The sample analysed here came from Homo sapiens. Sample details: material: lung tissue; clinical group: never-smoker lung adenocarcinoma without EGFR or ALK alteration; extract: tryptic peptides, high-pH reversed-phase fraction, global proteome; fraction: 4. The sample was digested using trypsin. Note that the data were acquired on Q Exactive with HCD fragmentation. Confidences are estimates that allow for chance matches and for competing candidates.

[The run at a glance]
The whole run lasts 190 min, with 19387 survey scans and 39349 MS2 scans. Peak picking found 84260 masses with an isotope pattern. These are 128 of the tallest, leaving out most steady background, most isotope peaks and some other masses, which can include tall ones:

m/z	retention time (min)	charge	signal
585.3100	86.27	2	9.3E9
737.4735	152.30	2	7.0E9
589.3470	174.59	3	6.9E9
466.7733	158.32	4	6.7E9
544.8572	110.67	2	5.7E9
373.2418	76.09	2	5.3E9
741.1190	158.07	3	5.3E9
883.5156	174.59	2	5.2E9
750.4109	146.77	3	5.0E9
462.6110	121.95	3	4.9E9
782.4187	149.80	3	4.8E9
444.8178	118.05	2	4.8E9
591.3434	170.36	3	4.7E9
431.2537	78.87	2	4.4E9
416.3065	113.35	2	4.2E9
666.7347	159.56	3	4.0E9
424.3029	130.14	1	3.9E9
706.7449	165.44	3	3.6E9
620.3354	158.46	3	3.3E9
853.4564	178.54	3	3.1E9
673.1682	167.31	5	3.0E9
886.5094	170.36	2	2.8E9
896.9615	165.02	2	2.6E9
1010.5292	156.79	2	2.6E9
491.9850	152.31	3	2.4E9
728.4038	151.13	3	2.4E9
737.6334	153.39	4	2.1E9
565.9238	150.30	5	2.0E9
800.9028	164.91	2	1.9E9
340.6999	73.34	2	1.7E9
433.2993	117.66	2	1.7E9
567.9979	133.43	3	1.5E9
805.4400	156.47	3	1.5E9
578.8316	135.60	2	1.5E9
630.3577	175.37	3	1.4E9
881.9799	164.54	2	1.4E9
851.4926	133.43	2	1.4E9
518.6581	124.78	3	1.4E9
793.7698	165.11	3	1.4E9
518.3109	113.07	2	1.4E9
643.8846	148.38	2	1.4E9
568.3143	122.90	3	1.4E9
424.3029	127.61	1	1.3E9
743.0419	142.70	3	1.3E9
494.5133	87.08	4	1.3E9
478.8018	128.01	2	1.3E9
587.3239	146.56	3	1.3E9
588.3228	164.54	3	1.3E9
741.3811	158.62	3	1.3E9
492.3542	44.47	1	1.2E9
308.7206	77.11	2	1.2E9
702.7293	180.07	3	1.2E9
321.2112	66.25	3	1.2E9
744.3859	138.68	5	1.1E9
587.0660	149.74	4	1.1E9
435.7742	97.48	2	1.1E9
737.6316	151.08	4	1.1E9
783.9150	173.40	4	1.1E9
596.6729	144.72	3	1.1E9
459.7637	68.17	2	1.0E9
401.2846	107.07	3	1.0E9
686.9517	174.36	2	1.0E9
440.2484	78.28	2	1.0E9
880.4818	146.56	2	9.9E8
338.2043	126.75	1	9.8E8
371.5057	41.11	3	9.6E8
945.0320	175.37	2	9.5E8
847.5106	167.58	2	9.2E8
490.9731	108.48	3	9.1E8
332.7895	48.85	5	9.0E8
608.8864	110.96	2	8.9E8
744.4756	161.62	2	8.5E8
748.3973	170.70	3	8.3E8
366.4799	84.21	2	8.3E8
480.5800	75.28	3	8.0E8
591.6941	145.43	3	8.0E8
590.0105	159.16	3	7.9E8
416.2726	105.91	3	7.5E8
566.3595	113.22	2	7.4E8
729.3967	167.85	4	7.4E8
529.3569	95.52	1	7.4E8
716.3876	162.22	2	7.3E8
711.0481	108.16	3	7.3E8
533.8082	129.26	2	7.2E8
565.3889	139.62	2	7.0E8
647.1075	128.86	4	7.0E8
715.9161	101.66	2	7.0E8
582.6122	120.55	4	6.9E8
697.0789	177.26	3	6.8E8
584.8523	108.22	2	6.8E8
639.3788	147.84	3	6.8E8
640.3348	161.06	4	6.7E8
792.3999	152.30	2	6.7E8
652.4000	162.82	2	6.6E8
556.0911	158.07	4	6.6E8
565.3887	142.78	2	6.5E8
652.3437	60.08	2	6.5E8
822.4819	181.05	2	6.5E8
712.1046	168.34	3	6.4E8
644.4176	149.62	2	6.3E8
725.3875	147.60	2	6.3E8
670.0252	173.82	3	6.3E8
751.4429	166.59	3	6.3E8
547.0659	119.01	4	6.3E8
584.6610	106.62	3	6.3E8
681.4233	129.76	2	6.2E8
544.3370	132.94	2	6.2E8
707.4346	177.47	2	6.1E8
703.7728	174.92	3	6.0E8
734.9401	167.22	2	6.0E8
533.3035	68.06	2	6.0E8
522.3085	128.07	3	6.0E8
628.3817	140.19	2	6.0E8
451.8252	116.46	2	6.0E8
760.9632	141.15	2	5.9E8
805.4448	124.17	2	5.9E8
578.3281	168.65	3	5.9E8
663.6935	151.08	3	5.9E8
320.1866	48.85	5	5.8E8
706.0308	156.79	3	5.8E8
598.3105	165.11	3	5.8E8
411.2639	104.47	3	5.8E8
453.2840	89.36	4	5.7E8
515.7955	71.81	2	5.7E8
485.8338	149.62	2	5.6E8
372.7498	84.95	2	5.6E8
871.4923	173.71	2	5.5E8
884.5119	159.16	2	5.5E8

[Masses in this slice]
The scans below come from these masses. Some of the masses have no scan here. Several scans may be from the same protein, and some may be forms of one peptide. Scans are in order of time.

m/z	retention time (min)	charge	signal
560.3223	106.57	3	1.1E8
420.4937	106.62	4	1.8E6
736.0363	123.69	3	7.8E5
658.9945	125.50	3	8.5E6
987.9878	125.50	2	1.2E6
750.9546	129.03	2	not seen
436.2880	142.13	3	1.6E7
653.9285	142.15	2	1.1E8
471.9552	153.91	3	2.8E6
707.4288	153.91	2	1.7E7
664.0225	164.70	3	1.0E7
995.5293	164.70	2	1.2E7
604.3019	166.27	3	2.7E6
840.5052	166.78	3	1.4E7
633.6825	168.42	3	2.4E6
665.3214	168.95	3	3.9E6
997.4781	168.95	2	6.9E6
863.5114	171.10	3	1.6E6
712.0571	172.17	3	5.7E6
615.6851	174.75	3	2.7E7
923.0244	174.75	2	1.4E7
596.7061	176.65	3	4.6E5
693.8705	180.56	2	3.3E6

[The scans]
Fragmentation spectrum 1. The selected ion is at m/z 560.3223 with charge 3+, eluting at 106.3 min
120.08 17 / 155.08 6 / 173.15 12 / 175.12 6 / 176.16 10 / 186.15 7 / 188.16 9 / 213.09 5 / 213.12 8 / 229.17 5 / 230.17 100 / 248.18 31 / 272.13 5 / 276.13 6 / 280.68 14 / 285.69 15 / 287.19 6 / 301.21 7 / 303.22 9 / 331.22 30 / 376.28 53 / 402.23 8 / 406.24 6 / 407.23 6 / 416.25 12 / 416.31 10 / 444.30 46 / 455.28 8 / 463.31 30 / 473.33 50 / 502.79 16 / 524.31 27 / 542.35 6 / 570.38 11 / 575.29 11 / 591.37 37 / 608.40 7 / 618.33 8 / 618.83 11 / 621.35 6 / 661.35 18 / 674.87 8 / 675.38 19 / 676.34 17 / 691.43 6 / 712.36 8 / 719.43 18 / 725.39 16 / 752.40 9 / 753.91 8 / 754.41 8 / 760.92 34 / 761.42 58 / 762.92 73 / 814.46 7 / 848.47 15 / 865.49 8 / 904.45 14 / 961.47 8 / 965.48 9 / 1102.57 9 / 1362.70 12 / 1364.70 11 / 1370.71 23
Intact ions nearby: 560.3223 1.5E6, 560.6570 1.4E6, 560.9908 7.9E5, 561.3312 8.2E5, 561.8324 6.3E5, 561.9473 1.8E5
Peaks accounted for: Imm-F at 120.08, intact tag at 230.17, y3++ at 280.68, a1 at 303.22, b1 at 331.22, y1 at 376.28, y5++ at 416.25, a2 at 416.31, b2 at 444.30, y2 at 463.31, b6++ at 502.79, y3-H2O at 542.35, b3 at 591.37, y8++ at 618.33, y8++ isotope at 618.83, y9++ at 674.87, y4 at 675.38, a4 at 691.43, b4 at 719.43, y5-NH3 at 814.46, b5 at 848.47, b7-NH3 at 1102.57
Ranked matches:
  [TMT6plex]-TIFQERDPSK[TMT6plex] [99%]

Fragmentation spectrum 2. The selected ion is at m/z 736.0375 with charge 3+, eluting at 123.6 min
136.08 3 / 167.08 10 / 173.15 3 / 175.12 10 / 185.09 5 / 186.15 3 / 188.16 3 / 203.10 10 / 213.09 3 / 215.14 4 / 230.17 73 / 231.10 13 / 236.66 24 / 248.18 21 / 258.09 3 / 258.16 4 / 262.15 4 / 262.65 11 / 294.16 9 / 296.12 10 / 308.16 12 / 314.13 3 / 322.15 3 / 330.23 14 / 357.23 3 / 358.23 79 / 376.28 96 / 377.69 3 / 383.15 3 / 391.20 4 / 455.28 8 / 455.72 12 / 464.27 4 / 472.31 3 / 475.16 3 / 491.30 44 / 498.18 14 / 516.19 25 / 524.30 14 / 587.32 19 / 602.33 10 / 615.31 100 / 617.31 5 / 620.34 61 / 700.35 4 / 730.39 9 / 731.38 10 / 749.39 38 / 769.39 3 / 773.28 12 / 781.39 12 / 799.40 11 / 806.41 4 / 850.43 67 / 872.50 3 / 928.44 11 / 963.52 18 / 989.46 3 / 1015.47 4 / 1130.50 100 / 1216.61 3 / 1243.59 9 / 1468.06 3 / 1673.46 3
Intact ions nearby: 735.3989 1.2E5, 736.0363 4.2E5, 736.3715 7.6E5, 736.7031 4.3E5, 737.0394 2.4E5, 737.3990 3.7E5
Peaks accounted for: int(PS-H2O) at 167.08, int(PS) at 185.09, int(TE-CO) at 203.10, int(TE-H2O) at 213.09, int(IT) at 215.14, intact tag at 230.17, int(TE) at 231.10, int(PC[Carbamidomethyl]) at 258.09, int(PSE-H2O) at 296.12, int(PSE) at 314.13, a1 at 330.23, b1 at 358.23, y1 at 376.28, b2 at 455.28, int(TEED) at 475.16, y2 at 491.30, int(PSESD) at 516.19, a3 at 587.32, y3-H2O at 602.33, b3 at 615.31, y3 at 620.34, y4-H2O at 731.38, y4 at 749.39, b5-H2O at 781.39, b5 at 799.40, y5 at 850.43, b6 at 928.44, y6 at 963.52, b7 at 1015.47, b8 at 1130.50, b9 at 1243.59
Ranked matches:
  [TMT6plex]-QPC[Carbamidomethyl]PSESDIITEEDK[TMT6plex] [99%]

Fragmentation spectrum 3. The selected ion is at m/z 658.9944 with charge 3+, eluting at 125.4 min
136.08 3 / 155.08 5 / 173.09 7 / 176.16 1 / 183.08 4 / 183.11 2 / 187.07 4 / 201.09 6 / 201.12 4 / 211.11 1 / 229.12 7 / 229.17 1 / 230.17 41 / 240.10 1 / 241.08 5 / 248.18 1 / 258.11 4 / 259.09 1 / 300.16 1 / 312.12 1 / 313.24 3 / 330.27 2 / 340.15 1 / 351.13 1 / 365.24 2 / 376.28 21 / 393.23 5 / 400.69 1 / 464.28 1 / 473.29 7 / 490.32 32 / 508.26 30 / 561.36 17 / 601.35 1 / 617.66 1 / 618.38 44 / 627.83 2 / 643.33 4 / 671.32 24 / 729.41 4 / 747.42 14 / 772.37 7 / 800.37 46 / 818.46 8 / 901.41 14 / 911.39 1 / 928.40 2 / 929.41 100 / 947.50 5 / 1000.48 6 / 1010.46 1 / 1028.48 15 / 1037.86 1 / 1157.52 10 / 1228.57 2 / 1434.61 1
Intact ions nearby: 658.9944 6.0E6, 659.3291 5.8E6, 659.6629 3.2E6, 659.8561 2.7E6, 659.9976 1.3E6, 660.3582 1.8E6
Peaks accounted for: Imm-Y at 136.08, int(EA-CO) at 173.09, int(EA-H2O) at 183.08, int(EG) at 187.07, int(EA) at 201.09, int(EV-CO) at 201.12, int(EV-H2O) at 211.11, int(EV) at 229.12, intact tag at 230.17, int(AEG-H2O) at 240.10, int(EE-H2O) at 241.08, int(AEG) at 258.11, int(EE) at 259.09, int(VEA) at 300.16, a1 at 365.24, y1 at 376.28, b1 at 393.23, y2-NH3 at 473.29, y2 at 490.32, b2 at 508.26, y3 at 561.36, y4-NH3 at 601.35, y4 at 618.38, a3 at 643.33, b3 at 671.32, y5-H2O at 729.41, y5 at 747.42, a4 at 772.37, b4 at 800.37, y6 at 818.46, a5 at 901.41, b5-H2O at 911.39, b5 at 929.41, y7 at 947.50, a6 at 1000.48, b6-H2O at 1010.46, b6 at 1028.48, b7 at 1157.52
Ranked matches:
  [TMT6plex]-YDYEEVEAEGANK[TMT6plex] [99%]

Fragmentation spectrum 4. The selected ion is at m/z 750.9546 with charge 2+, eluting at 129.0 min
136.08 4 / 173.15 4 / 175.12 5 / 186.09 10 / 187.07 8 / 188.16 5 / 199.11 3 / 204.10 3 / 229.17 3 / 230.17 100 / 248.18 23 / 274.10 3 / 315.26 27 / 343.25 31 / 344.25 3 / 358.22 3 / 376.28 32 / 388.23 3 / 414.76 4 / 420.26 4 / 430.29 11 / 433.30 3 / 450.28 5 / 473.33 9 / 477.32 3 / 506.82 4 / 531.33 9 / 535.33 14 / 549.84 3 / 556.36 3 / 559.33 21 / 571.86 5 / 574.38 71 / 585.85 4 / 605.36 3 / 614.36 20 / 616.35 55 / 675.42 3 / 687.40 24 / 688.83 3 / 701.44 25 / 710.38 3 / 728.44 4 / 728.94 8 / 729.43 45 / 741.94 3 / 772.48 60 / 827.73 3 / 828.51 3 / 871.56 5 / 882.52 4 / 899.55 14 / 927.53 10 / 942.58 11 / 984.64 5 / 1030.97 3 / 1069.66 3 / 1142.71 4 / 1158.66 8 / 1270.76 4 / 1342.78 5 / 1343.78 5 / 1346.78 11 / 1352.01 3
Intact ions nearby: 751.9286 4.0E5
Peaks accounted for: int(EG) at 187.07, int(PT) at 199.11, intact tag at 230.17, int(SEG) at 274.10, a1 at 315.26, b1 at 343.25, y1 at 376.28, b2 at 430.29, y2 at 477.32, a3 at 531.33, y3-H2O at 556.36, b3 at 559.33, y3 at 574.38, b4 at 616.35, y4 at 675.42, a5 at 701.44, b5 at 729.43, p-H2O++ at 741.94, y5 at 772.48, b7 at 927.53, y7 at 942.58, y9 at 1158.66
Ranked matches:
  [TMT6plex]-ISEGLPTPTK[TMT6plex] [99%]

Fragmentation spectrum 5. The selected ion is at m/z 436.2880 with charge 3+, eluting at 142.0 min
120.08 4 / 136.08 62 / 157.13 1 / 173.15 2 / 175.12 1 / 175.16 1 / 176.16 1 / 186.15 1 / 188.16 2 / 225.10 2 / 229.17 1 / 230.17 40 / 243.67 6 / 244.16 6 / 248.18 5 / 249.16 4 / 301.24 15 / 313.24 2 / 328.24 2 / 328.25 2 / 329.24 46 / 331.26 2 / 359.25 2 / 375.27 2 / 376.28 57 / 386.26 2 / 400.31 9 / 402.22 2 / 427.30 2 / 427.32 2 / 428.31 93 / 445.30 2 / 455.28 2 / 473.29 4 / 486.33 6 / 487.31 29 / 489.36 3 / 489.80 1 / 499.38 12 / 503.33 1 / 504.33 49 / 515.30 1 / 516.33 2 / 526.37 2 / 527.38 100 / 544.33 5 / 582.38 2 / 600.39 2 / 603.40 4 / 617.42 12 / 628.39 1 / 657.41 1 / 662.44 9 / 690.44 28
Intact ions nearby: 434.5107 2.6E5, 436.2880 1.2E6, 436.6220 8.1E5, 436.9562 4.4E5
Peaks accounted for: Imm-Y at 136.08, intact tag at 230.17, y2-NH3++ at 244.16, a1 at 301.24, b1 at 329.24, y1-NH3 at 359.25, y1 at 376.28, a2 at 400.31, b2 at 428.31, y2-H2O at 486.33, y2-NH3 at 487.31, a3 at 499.38, y2 at 504.33, b3 at 527.38, y3-NH3 at 600.39, y3 at 617.42, a4 at 662.44, b4 at 690.44
Ranked matches:
  [TMT6plex]-VVVYLQK[TMT6plex] [99%]

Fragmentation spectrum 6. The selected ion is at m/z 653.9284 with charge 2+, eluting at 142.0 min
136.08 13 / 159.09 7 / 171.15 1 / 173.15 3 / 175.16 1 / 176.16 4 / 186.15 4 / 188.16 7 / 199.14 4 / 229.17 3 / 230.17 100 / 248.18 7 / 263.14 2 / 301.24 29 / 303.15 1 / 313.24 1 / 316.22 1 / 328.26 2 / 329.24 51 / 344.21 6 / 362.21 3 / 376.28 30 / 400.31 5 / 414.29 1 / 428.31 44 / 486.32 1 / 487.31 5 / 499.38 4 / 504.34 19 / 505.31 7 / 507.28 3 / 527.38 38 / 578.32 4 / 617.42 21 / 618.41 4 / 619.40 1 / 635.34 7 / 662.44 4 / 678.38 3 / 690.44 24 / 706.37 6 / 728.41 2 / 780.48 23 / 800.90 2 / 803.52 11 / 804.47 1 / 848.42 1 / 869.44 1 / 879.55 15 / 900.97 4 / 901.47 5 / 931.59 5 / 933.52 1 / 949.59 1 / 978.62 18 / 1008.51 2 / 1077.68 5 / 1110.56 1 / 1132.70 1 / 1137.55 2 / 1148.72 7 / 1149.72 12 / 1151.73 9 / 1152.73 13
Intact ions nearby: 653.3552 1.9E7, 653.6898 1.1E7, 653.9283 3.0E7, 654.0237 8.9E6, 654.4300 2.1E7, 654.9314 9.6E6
The same neutral mass as scan 5, in a different charge state and at about the same time. The peaks in common include scan 5's b1, b2, b3, b4, y1, y2 and y3.
Peaks accounted for: Imm-Y at 136.08, int(VV-CO) at 171.15, int(VV) at 199.14, intact tag at 230.17, int(VY) at 263.14, a1 at 301.24, b1 at 329.24, int(VVY) at 362.21, y1 at 376.28, a2 at 400.31, b2 at 428.31, y2-H2O at 486.32, y2-NH3 at 487.31, a3 at 499.38, y2 at 504.34, b3 at 527.38, y3 at 617.42, a4 at 662.44, b4 at 690.44, y4 at 780.48, b5 at 803.52, y5 at 879.55, b6 at 931.59, y6 at 978.62
Ranked matches:
  [TMT6plex]-VVVYLQK[TMT6plex] [99%]
Apparently also in the isolation window: [TMT6plex]-NYAGAYREWLEK[TMT6plex] (3+, m/z 653.36): b2 at 507.28, b3 at 578.32, b4 at 635.34, b5 at 706.37, b6 at 869.44, y5 at 933.52

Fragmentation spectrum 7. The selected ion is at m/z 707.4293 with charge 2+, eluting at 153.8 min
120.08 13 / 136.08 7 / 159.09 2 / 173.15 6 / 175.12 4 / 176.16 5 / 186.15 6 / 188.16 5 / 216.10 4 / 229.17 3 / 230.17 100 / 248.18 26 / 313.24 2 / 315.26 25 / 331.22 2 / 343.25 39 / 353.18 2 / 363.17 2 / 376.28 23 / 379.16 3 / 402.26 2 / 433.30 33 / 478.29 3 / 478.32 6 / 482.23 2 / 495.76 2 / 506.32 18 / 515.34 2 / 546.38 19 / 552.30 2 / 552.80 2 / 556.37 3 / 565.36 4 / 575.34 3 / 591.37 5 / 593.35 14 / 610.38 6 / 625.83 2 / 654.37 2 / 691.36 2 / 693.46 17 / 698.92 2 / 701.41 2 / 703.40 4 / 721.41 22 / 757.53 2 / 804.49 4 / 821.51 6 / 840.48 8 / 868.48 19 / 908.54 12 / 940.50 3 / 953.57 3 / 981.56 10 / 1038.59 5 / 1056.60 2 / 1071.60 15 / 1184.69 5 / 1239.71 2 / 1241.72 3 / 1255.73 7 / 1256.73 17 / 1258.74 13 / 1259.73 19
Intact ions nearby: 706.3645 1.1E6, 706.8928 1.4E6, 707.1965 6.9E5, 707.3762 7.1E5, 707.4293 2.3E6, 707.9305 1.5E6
Peaks accounted for: Imm-F at 120.08, Imm-Y at 136.08, int(SQ) at 216.10, intact tag at 230.17, a1 at 315.26, b1 at 343.25, int(SQF) at 363.17, y1 at 376.28, int(YSQ) at 379.16, y2 at 433.30, a2 at 478.32, b2 at 506.32, y3 at 546.38, a3 at 565.36, b3-H2O at 575.34, b3 at 593.35, y4 at 693.46, p-NH3++ at 698.92, b4-H2O at 703.40, b4 at 721.41, y5-NH3 at 804.49, y5 at 821.51, a5 at 840.48, b5 at 868.48, y6 at 908.54, a6 at 953.57, b6 at 981.56, b7 at 1038.59, y7 at 1071.60
Ranked matches:
  [TMT6plex]-LYSQFLGK[TMT6plex] [99%]

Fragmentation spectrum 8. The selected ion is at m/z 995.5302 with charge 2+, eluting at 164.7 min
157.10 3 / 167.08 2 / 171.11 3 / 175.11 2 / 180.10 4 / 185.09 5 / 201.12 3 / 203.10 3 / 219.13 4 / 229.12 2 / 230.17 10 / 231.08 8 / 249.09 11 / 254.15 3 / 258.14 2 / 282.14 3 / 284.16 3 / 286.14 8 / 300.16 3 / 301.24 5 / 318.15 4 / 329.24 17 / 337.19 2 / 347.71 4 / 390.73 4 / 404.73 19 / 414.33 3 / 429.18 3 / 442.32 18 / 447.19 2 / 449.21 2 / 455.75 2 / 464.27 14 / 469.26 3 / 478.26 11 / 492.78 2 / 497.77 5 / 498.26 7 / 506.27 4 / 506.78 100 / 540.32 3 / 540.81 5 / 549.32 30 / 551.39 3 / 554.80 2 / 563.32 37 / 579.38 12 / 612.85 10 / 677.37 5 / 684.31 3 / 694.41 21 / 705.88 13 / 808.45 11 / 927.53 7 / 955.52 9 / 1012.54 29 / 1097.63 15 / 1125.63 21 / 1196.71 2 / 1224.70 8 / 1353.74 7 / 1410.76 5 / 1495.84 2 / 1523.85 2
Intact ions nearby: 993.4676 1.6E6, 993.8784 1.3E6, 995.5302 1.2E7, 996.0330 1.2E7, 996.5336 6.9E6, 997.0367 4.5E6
Peaks accounted for: int(GI) at 171.11, int(TT-CO) at 175.11, int(TT-H2O) at 185.09, y2-H2O at 201.12, int(TT) at 203.10, y2 at 219.13, int(VE) at 229.12, intact tag at 230.17, int(M[Oxidation]T-H2O) at 231.08, int(M[Oxidation]T) at 249.09, int(EGL-H2O) at 282.14, int(VEG) at 286.14, int(EGL) at 300.16, a1 at 301.24, int(GLM[Oxidation]) at 318.15, b1 at 329.24, a2 at 414.33, b2 at 442.32, int(EGLM[Oxidation]) at 447.19, y4-H2O at 449.21, a3 at 551.39, b8-NH3++ at 554.80, b8++ at 563.32, b3 at 579.38, b9++ at 612.85, b10++ at 677.37, b4 at 694.41, b11++ at 705.88, b5 at 808.45, a6 at 927.53, b6 at 955.52, b7 at 1012.54, a8 at 1097.63, b8 at 1125.63, a9 at 1196.71, b9 at 1224.70, b10 at 1353.74, b11 at 1410.76, a12 at 1495.84, b12 at 1523.85
Ranked matches:
  [TMT6plex]-VIHDNFGIVEGLM[Oxidation]TTV [99%]

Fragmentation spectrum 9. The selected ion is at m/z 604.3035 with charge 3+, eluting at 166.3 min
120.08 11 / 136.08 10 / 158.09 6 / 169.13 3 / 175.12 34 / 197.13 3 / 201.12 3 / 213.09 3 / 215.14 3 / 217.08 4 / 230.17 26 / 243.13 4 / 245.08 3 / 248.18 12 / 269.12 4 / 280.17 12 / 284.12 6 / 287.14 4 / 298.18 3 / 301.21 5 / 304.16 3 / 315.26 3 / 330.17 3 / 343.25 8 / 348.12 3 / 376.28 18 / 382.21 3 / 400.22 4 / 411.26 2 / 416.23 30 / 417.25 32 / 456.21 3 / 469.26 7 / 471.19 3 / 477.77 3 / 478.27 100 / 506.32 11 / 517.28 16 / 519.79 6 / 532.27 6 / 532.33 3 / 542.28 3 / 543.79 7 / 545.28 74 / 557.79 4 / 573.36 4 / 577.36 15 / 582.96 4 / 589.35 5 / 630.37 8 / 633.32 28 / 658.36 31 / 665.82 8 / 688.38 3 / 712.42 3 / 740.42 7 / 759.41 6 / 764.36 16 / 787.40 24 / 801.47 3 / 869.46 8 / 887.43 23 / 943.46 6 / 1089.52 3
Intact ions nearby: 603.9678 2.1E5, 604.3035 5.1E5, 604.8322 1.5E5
Peaks accounted for: y1-NH3 at 158.09, y1 at 175.12, int(EI-CO) at 215.14, int(TD) at 217.08, intact tag at 230.17, int(EI) at 243.13, int(DE) at 245.08, y2-NH3 at 287.14, b1 at 301.21, y2 at 304.16, int(TDL) at 330.17, int(MTD) at 348.12, y3-NH3 at 400.22, b2 at 416.23, y3 at 417.25, a3 at 517.28, y4 at 532.27, b3 at 545.28, p-CH4SO+++ at 582.96, a4 at 630.37, y5 at 633.32, b4 at 658.36, a5 at 759.41, y6 at 764.36, b5 at 787.40, y9-CH4SO at 1089.52
Ranked matches:
  [TMT6plex]-ADEIEM[Oxidation]IMTDLER [90%]

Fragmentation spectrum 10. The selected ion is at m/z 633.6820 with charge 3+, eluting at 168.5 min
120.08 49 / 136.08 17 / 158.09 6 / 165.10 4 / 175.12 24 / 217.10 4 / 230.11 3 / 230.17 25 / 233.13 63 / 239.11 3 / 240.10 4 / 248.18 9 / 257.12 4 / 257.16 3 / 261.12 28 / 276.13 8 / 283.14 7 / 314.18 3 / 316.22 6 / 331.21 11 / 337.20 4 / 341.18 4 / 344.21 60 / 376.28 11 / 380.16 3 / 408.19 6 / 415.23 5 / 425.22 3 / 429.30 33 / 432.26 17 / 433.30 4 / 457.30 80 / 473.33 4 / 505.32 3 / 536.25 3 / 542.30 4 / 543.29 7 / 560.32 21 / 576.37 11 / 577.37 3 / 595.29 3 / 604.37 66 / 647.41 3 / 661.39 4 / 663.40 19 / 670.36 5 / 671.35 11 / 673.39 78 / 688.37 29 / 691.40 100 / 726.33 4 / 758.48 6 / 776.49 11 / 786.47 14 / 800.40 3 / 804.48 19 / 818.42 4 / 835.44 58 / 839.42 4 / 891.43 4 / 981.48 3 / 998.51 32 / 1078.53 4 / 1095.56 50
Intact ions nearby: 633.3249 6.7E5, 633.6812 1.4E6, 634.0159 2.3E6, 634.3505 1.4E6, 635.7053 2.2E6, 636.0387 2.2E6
Peaks accounted for: Imm-F at 120.08, Imm-Y at 136.08, y1-NH3 at 158.09, y1 at 175.12, int(QT) at 230.11, intact tag at 230.17, int(PY-CO) at 233.13, int(QQ) at 257.12, y2-NH3 at 257.16, int(PY) at 261.12, int(FQ) at 276.13, y3-NH3 at 314.18, a1 at 316.22, y3 at 331.21, b1 at 344.21, int(PYF) at 408.19, y4-NH3 at 415.23, a2 at 429.30, y4 at 432.26, b2 at 457.30, int(PYFQ) at 536.25, y5-H2O at 542.30, y5-NH3 at 543.29, y5 at 560.32, a3 at 576.37, b3 at 604.37, a4 at 663.40, y6-H2O at 670.36, y6-NH3 at 671.35, b4-H2O at 673.39, y6 at 688.37, b4 at 691.40, a5 at 776.49, b5-H2O at 786.47, b5 at 804.48, y7-NH3 at 818.42, y7 at 835.44, y8-NH3 at 981.48, y8 at 998.51, y9-NH3 at 1078.53, y9 at 1095.56
Ranked matches:
  [TMT6plex]-NIFSIPYFQQTGVR [99%]

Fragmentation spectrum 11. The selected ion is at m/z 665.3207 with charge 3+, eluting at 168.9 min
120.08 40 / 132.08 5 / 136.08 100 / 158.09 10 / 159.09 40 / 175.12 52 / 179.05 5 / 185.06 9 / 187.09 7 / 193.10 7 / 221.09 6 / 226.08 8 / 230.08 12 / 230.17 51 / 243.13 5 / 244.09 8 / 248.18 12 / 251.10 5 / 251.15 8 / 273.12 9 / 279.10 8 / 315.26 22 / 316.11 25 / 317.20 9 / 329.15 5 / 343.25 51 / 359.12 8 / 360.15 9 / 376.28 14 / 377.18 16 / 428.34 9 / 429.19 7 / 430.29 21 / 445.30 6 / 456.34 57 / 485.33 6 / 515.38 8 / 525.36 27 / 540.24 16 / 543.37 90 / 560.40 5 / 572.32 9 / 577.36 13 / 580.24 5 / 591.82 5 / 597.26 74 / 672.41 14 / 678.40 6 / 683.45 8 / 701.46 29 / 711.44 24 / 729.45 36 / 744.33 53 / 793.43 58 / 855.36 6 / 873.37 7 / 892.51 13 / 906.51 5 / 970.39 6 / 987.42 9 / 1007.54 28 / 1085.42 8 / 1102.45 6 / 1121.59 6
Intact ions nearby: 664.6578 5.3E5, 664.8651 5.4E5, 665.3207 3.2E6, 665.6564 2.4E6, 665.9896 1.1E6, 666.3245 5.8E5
Peaks accounted for: Imm-F at 120.08, Imm-Y at 136.08, y1-NH3 at 158.09, Imm-W at 159.09, y1 at 175.12, int(GY-CO) at 193.10, int(GY) at 221.09, int(NE-H2O) at 226.08, int(DN) at 230.08, intact tag at 230.17, int(NE) at 244.09, int(YS) at 251.10, y2-NH3 at 273.12, int(YD) at 279.10, a1 at 315.26, b1 at 343.25, int(DNE) at 359.12, y3-NH3 at 360.15, y3 at 377.18, a2 at 428.34, b2 at 456.34, a3 at 515.38, b3-H2O at 525.36, y4 at 540.24, b3 at 543.37, y5-NH3 at 580.24, y5 at 597.26, a4 at 701.46, b4-H2O at 711.44, b4 at 729.45, y6 at 744.33, y7-H2O at 855.36, y7 at 873.37, b5 at 892.51, y8-NH3 at 970.39, y8 at 987.42, b6 at 1007.54, y9-NH3 at 1085.42, y9 at 1102.45, b7 at 1121.59
Ranked matches:
  [TMT6plex]-LISWYDNEFGYSN[Deamidated]R [99%]

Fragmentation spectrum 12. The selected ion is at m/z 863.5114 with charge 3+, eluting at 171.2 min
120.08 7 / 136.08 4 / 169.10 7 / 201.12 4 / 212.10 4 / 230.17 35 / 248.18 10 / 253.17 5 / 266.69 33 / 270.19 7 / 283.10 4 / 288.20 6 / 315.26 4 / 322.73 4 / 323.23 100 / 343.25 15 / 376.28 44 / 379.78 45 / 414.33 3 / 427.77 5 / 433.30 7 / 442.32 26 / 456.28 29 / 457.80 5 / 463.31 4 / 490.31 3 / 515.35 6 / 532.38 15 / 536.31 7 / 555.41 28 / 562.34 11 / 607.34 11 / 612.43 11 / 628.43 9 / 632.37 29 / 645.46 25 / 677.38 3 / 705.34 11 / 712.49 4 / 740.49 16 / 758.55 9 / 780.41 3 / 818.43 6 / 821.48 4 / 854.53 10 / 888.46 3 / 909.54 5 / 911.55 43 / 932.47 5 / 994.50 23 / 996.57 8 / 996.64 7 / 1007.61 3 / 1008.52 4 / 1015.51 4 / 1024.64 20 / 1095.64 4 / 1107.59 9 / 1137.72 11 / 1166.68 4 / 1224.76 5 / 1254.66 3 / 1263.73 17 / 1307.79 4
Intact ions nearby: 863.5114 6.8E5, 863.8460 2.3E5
Peaks accounted for: int(PA) at 169.10, int(LS) at 201.12, intact tag at 230.17, y2++ at 266.69, int(IR) at 270.19, a1 at 315.26, y3++ at 323.23, b1 at 343.25, y1 at 376.28, y4++ at 379.78, a2 at 414.33, b2 at 442.32, y2-NH3 at 515.35, y2 at 532.38, b3 at 555.41, b4 at 612.43, y3-NH3 at 628.43, y9++ at 632.37, y3 at 645.46, a5 at 712.49, b5 at 740.49, y4 at 758.55, b6 at 854.53, y5 at 909.54, b7 at 911.55, y6 at 996.57, a8 at 996.64, b8-NH3 at 1007.61, b8 at 1024.64, y7 at 1095.64, b9 at 1137.72, y8 at 1166.68, b10 at 1224.76, y9 at 1263.73, b11-H2O at 1307.79
Ranked matches:
  [TMT6plex]-LVIGQNGILSTPAVSC[Trioxidation]IIRK[TMT6plex] [90%]

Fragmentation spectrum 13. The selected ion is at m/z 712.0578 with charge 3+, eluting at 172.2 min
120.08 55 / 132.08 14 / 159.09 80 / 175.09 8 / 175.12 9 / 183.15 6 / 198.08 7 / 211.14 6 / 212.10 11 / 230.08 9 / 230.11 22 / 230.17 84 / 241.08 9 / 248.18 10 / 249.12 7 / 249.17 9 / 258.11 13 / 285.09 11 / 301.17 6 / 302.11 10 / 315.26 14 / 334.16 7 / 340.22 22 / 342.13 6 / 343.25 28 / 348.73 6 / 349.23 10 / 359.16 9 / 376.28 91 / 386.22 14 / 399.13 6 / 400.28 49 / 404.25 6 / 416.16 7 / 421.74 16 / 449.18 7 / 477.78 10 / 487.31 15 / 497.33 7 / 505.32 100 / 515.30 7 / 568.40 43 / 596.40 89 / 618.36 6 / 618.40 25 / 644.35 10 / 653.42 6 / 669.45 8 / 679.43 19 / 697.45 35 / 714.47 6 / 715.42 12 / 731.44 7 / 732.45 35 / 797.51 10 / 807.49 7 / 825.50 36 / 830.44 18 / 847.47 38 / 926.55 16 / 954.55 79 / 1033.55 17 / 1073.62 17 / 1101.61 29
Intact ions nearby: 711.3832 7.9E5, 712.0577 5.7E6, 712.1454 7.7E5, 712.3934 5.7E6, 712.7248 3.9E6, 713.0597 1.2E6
Peaks accounted for: Imm-F at 120.08, Imm-W at 159.09, int(TQ-H2O) at 212.10, int(DN) at 230.08, int(TQ) at 230.11, intact tag at 230.17, int(QE) at 258.11, int(WD) at 302.11, a1 at 315.26, int(FW) at 334.16, b1 at 343.25, int(TQE) at 359.16, y1 at 376.28, b2 at 400.28, int(WDN) at 416.16, int(FWD) at 449.18, y2-H2O at 487.31, b3 at 497.33, y2 at 505.32, a4 at 568.40, b4 at 596.40, y3 at 618.40, a5 at 669.45, b5-H2O at 679.43, b5 at 697.45, y4-NH3 at 715.42, y4 at 732.45, a6 at 797.51, b6-H2O at 807.49, b6 at 825.50, y5-NH3 at 830.44, y5 at 847.47, a7 at 926.55, b7 at 954.55, y6 at 1033.55, a8 at 1073.62, b8 at 1101.61
Ranked matches:
  [TMT6plex]-LGPVTQEFWDNLEK[TMT6plex] [99%]

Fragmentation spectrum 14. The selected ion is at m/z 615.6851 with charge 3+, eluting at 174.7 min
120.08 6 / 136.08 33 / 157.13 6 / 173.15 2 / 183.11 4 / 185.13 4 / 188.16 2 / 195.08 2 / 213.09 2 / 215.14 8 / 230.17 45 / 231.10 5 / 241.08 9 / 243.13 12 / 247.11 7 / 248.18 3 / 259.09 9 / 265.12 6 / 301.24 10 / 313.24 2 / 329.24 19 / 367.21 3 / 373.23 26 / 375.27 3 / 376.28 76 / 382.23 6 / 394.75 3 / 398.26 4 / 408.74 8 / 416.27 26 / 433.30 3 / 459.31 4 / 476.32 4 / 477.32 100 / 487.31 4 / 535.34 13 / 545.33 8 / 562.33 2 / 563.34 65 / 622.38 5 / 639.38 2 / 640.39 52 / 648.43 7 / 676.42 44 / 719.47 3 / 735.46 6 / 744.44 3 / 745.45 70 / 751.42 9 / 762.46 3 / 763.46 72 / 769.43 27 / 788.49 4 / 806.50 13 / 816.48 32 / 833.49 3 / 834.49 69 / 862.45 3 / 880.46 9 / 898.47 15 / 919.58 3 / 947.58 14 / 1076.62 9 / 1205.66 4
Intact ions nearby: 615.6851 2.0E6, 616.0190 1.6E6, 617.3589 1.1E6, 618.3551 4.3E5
Peaks accounted for: Imm-F at 120.08, Imm-Y at 136.08, int(AL-CO) at 157.13, int(AL) at 185.13, int(LE-CO) at 215.14, intact tag at 230.17, int(EE-CO) at 231.10, int(EE-H2O) at 241.08, int(LE) at 243.13, int(YT-H2O) at 247.11, int(EE) at 259.09, int(YT) at 265.12, a1 at 301.24, b1 at 329.24, y1 at 376.28, b2-H2O at 398.26, b2 at 416.27, y2-H2O at 459.31, y2 at 477.32, a3 at 535.34, b3-H2O at 545.33, b3 at 563.34, y3-H2O at 622.38, y3 at 640.39, a4 at 648.43, b4 at 676.42, a5 at 735.46, b5-H2O at 745.45, y4-H2O at 751.42, b5 at 763.46, y4 at 769.43, a6 at 806.50, b6-H2O at 816.48, b6 at 834.49, y5-H2O at 880.46, y5 at 898.47, a7 at 919.58, b7 at 947.58, b8 at 1076.62, b9 at 1205.66
Ranked matches:
  [TMT6plex]-VSFLSALEEYTK[TMT6plex] [99%]

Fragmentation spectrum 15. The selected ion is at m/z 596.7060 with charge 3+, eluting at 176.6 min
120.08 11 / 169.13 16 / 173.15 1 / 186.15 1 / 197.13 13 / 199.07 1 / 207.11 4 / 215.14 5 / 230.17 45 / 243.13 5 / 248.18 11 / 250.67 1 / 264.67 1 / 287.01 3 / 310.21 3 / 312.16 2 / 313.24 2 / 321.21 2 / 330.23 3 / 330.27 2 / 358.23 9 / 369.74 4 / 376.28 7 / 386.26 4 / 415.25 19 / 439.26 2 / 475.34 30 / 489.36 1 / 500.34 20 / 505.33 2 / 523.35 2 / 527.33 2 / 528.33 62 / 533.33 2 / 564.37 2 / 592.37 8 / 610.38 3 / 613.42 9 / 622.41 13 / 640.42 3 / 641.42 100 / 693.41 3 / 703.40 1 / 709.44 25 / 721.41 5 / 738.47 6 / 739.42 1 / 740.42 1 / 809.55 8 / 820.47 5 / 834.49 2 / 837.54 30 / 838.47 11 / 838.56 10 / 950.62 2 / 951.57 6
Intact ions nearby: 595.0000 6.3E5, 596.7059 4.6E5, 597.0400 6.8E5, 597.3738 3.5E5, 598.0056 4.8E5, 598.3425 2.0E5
Peaks accounted for: Imm-F at 120.08, int(PV-CO) at 169.13, int(PV) at 197.13, int(LE-CO) at 215.14, intact tag at 230.17, int(LE) at 243.13, int(LPV) at 310.21, a1 at 330.23, b1 at 358.23, b2 at 415.25, int(PVLE) at 439.26, y2 at 475.34, a3 at 500.34, int(FK[TMT6plex]) at 505.33, b3 at 528.33, int(SFK[TMT6plex]) at 592.37, a4 at 613.42, y3 at 622.41, b4 at 641.42, y4 at 709.44, int(ESFK[TMT6plex]) at 721.41, b5 at 738.47, a6 at 809.55, y5-H2O at 820.47, b6 at 837.54, b7 at 950.62, y6 at 951.57
Ranked matches:
  [TMT6plex]-QGLLPVLESFK[TMT6plex]V [99%]

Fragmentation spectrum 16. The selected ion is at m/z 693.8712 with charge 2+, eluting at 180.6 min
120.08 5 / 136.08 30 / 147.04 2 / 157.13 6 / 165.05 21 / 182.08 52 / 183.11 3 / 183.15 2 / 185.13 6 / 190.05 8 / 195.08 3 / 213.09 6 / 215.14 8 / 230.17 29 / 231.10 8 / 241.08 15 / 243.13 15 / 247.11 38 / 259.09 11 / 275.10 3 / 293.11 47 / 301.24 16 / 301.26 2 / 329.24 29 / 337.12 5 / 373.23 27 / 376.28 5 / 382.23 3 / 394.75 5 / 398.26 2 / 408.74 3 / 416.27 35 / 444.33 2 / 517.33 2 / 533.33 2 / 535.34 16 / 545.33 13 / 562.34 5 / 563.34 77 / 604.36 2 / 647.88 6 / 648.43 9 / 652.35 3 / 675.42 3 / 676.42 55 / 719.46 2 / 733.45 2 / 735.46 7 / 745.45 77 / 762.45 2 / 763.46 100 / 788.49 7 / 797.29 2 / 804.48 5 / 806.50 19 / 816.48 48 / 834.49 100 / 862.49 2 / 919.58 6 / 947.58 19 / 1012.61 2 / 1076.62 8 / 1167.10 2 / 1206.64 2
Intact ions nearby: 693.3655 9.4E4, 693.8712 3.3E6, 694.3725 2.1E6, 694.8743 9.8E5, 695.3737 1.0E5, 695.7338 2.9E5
Relative to scan 14, this peptide measures about 458.31 Da lighter. Shared peaks include that scan's b1, b2, b3, b4, b5, b6, b7 and b8. Moved by the same mass: scan 14's y3 to 182.08 (y1 here).
Peaks accounted for: Imm-F at 120.08, Imm-Y at 136.08, int(AL-CO) at 157.13, y1 at 182.08, int(AL) at 185.13, int(LE-CO) at 215.14, intact tag at 230.17, int(EE-CO) at 231.10, int(EE-H2O) at 241.08, int(LE) at 243.13, int(EE) at 259.09, y2-H2O at 293.11, a1 at 301.24, b1 at 329.24, b2-H2O at 398.26, b2 at 416.27, a3 at 535.34, b3-H2O at 545.33, b3 at 563.34, a4 at 648.43, b4 at 676.42, a5 at 735.46, b5-H2O at 745.45, b5 at 763.46, a6 at 806.50, b6-H2O at 816.48, b6 at 834.49, a7 at 919.58, b7 at 947.58, b8 at 1076.62
Ranked matches:
  [TMT6plex]-VSFLSALEEY [99%]

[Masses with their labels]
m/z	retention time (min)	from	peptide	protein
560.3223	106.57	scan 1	[TMT6plex]-TIFQERDPSK[TMT6plex]	GAPDH
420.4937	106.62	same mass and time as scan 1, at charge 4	[TMT6plex]-TIFQERDPSK[TMT6plex]	GAPDH
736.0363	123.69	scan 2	[TMT6plex]-QPC[Carbamidomethyl]PSESDIITEEDK[TMT6plex]	PSIP1
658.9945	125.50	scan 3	[TMT6plex]-YDYEEVEAEGANK[TMT6plex]	PGM1
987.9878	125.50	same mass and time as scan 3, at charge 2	[TMT6plex]-YDYEEVEAEGANK[TMT6plex]	PGM1
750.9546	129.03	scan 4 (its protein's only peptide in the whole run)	[TMT6plex]-ISEGLPTPTK[TMT6plex]	RB1 (rests on one peptide)
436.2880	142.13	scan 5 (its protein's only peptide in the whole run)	[TMT6plex]-VVVYLQK[TMT6plex]	CTSC (rests on one peptide)
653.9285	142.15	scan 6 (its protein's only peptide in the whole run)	[TMT6plex]-VVVYLQK[TMT6plex]	CTSC (rests on one peptide)
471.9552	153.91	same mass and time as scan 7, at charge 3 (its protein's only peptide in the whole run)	[TMT6plex]-LYSQFLGK[TMT6plex]	GSTM2 (rests on one peptide)
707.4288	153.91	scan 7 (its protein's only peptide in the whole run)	[TMT6plex]-LYSQFLGK[TMT6plex]	GSTM2 (rests on one peptide)
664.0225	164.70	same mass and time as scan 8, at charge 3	[TMT6plex]-VIHDNFGIVEGLM[Oxidation]TTV	GAPDH
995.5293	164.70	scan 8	[TMT6plex]-VIHDNFGIVEGLM[Oxidation]TTV	GAPDH
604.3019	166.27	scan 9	[TMT6plex]-ADEIEM[Oxidation]IMTDLER	CUX1
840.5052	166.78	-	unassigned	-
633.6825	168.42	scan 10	[TMT6plex]-NIFSIPYFQQTGVR	PGM1
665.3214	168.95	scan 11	[TMT6plex]-LISWYDNEFGYSN[Deamidated]R	GAPDH
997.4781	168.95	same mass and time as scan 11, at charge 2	[TMT6plex]-LISWYDNEFGYSN[Deamidated]R	GAPDH
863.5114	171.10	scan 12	[TMT6plex]-LVIGQNGILSTPAVSC[Trioxidation]IIRK[TMT6plex]	PGM1
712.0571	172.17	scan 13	[TMT6plex]-LGPVTQEFWDNLEK[TMT6plex]	APOA1
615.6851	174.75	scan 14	[TMT6plex]-VSFLSALEEYTK[TMT6plex]	APOA1
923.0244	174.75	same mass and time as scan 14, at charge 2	[TMT6plex]-VSFLSALEEYTK[TMT6plex]	APOA1
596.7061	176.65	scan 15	[TMT6plex]-QGLLPVLESFK[TMT6plex]V	APOA1
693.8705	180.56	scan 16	[TMT6plex]-VSFLSALEEY	APOA1

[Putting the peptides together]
- Scans 1, 8 and 11: 3 peptides of Glyceraldehyde-3-phosphate dehydrogenase (GAPDH, P04406). These scans cover residues 75-84, 163-178 and 310-323 of its 335 residues.
- Scans 3, 10 and 12: 3 peptides of Phosphoglucomutase-1 (PGM1, P36871). These scans cover residues 86-105, 316-329 and 428-440 of its 562 residues.
- Scans 13, 14, 15 and 16: 4 peptides of Apolipoprotein A-I (APOA1, P02647). These scans cover residues 88-101 and 240-262 of its 267 residues.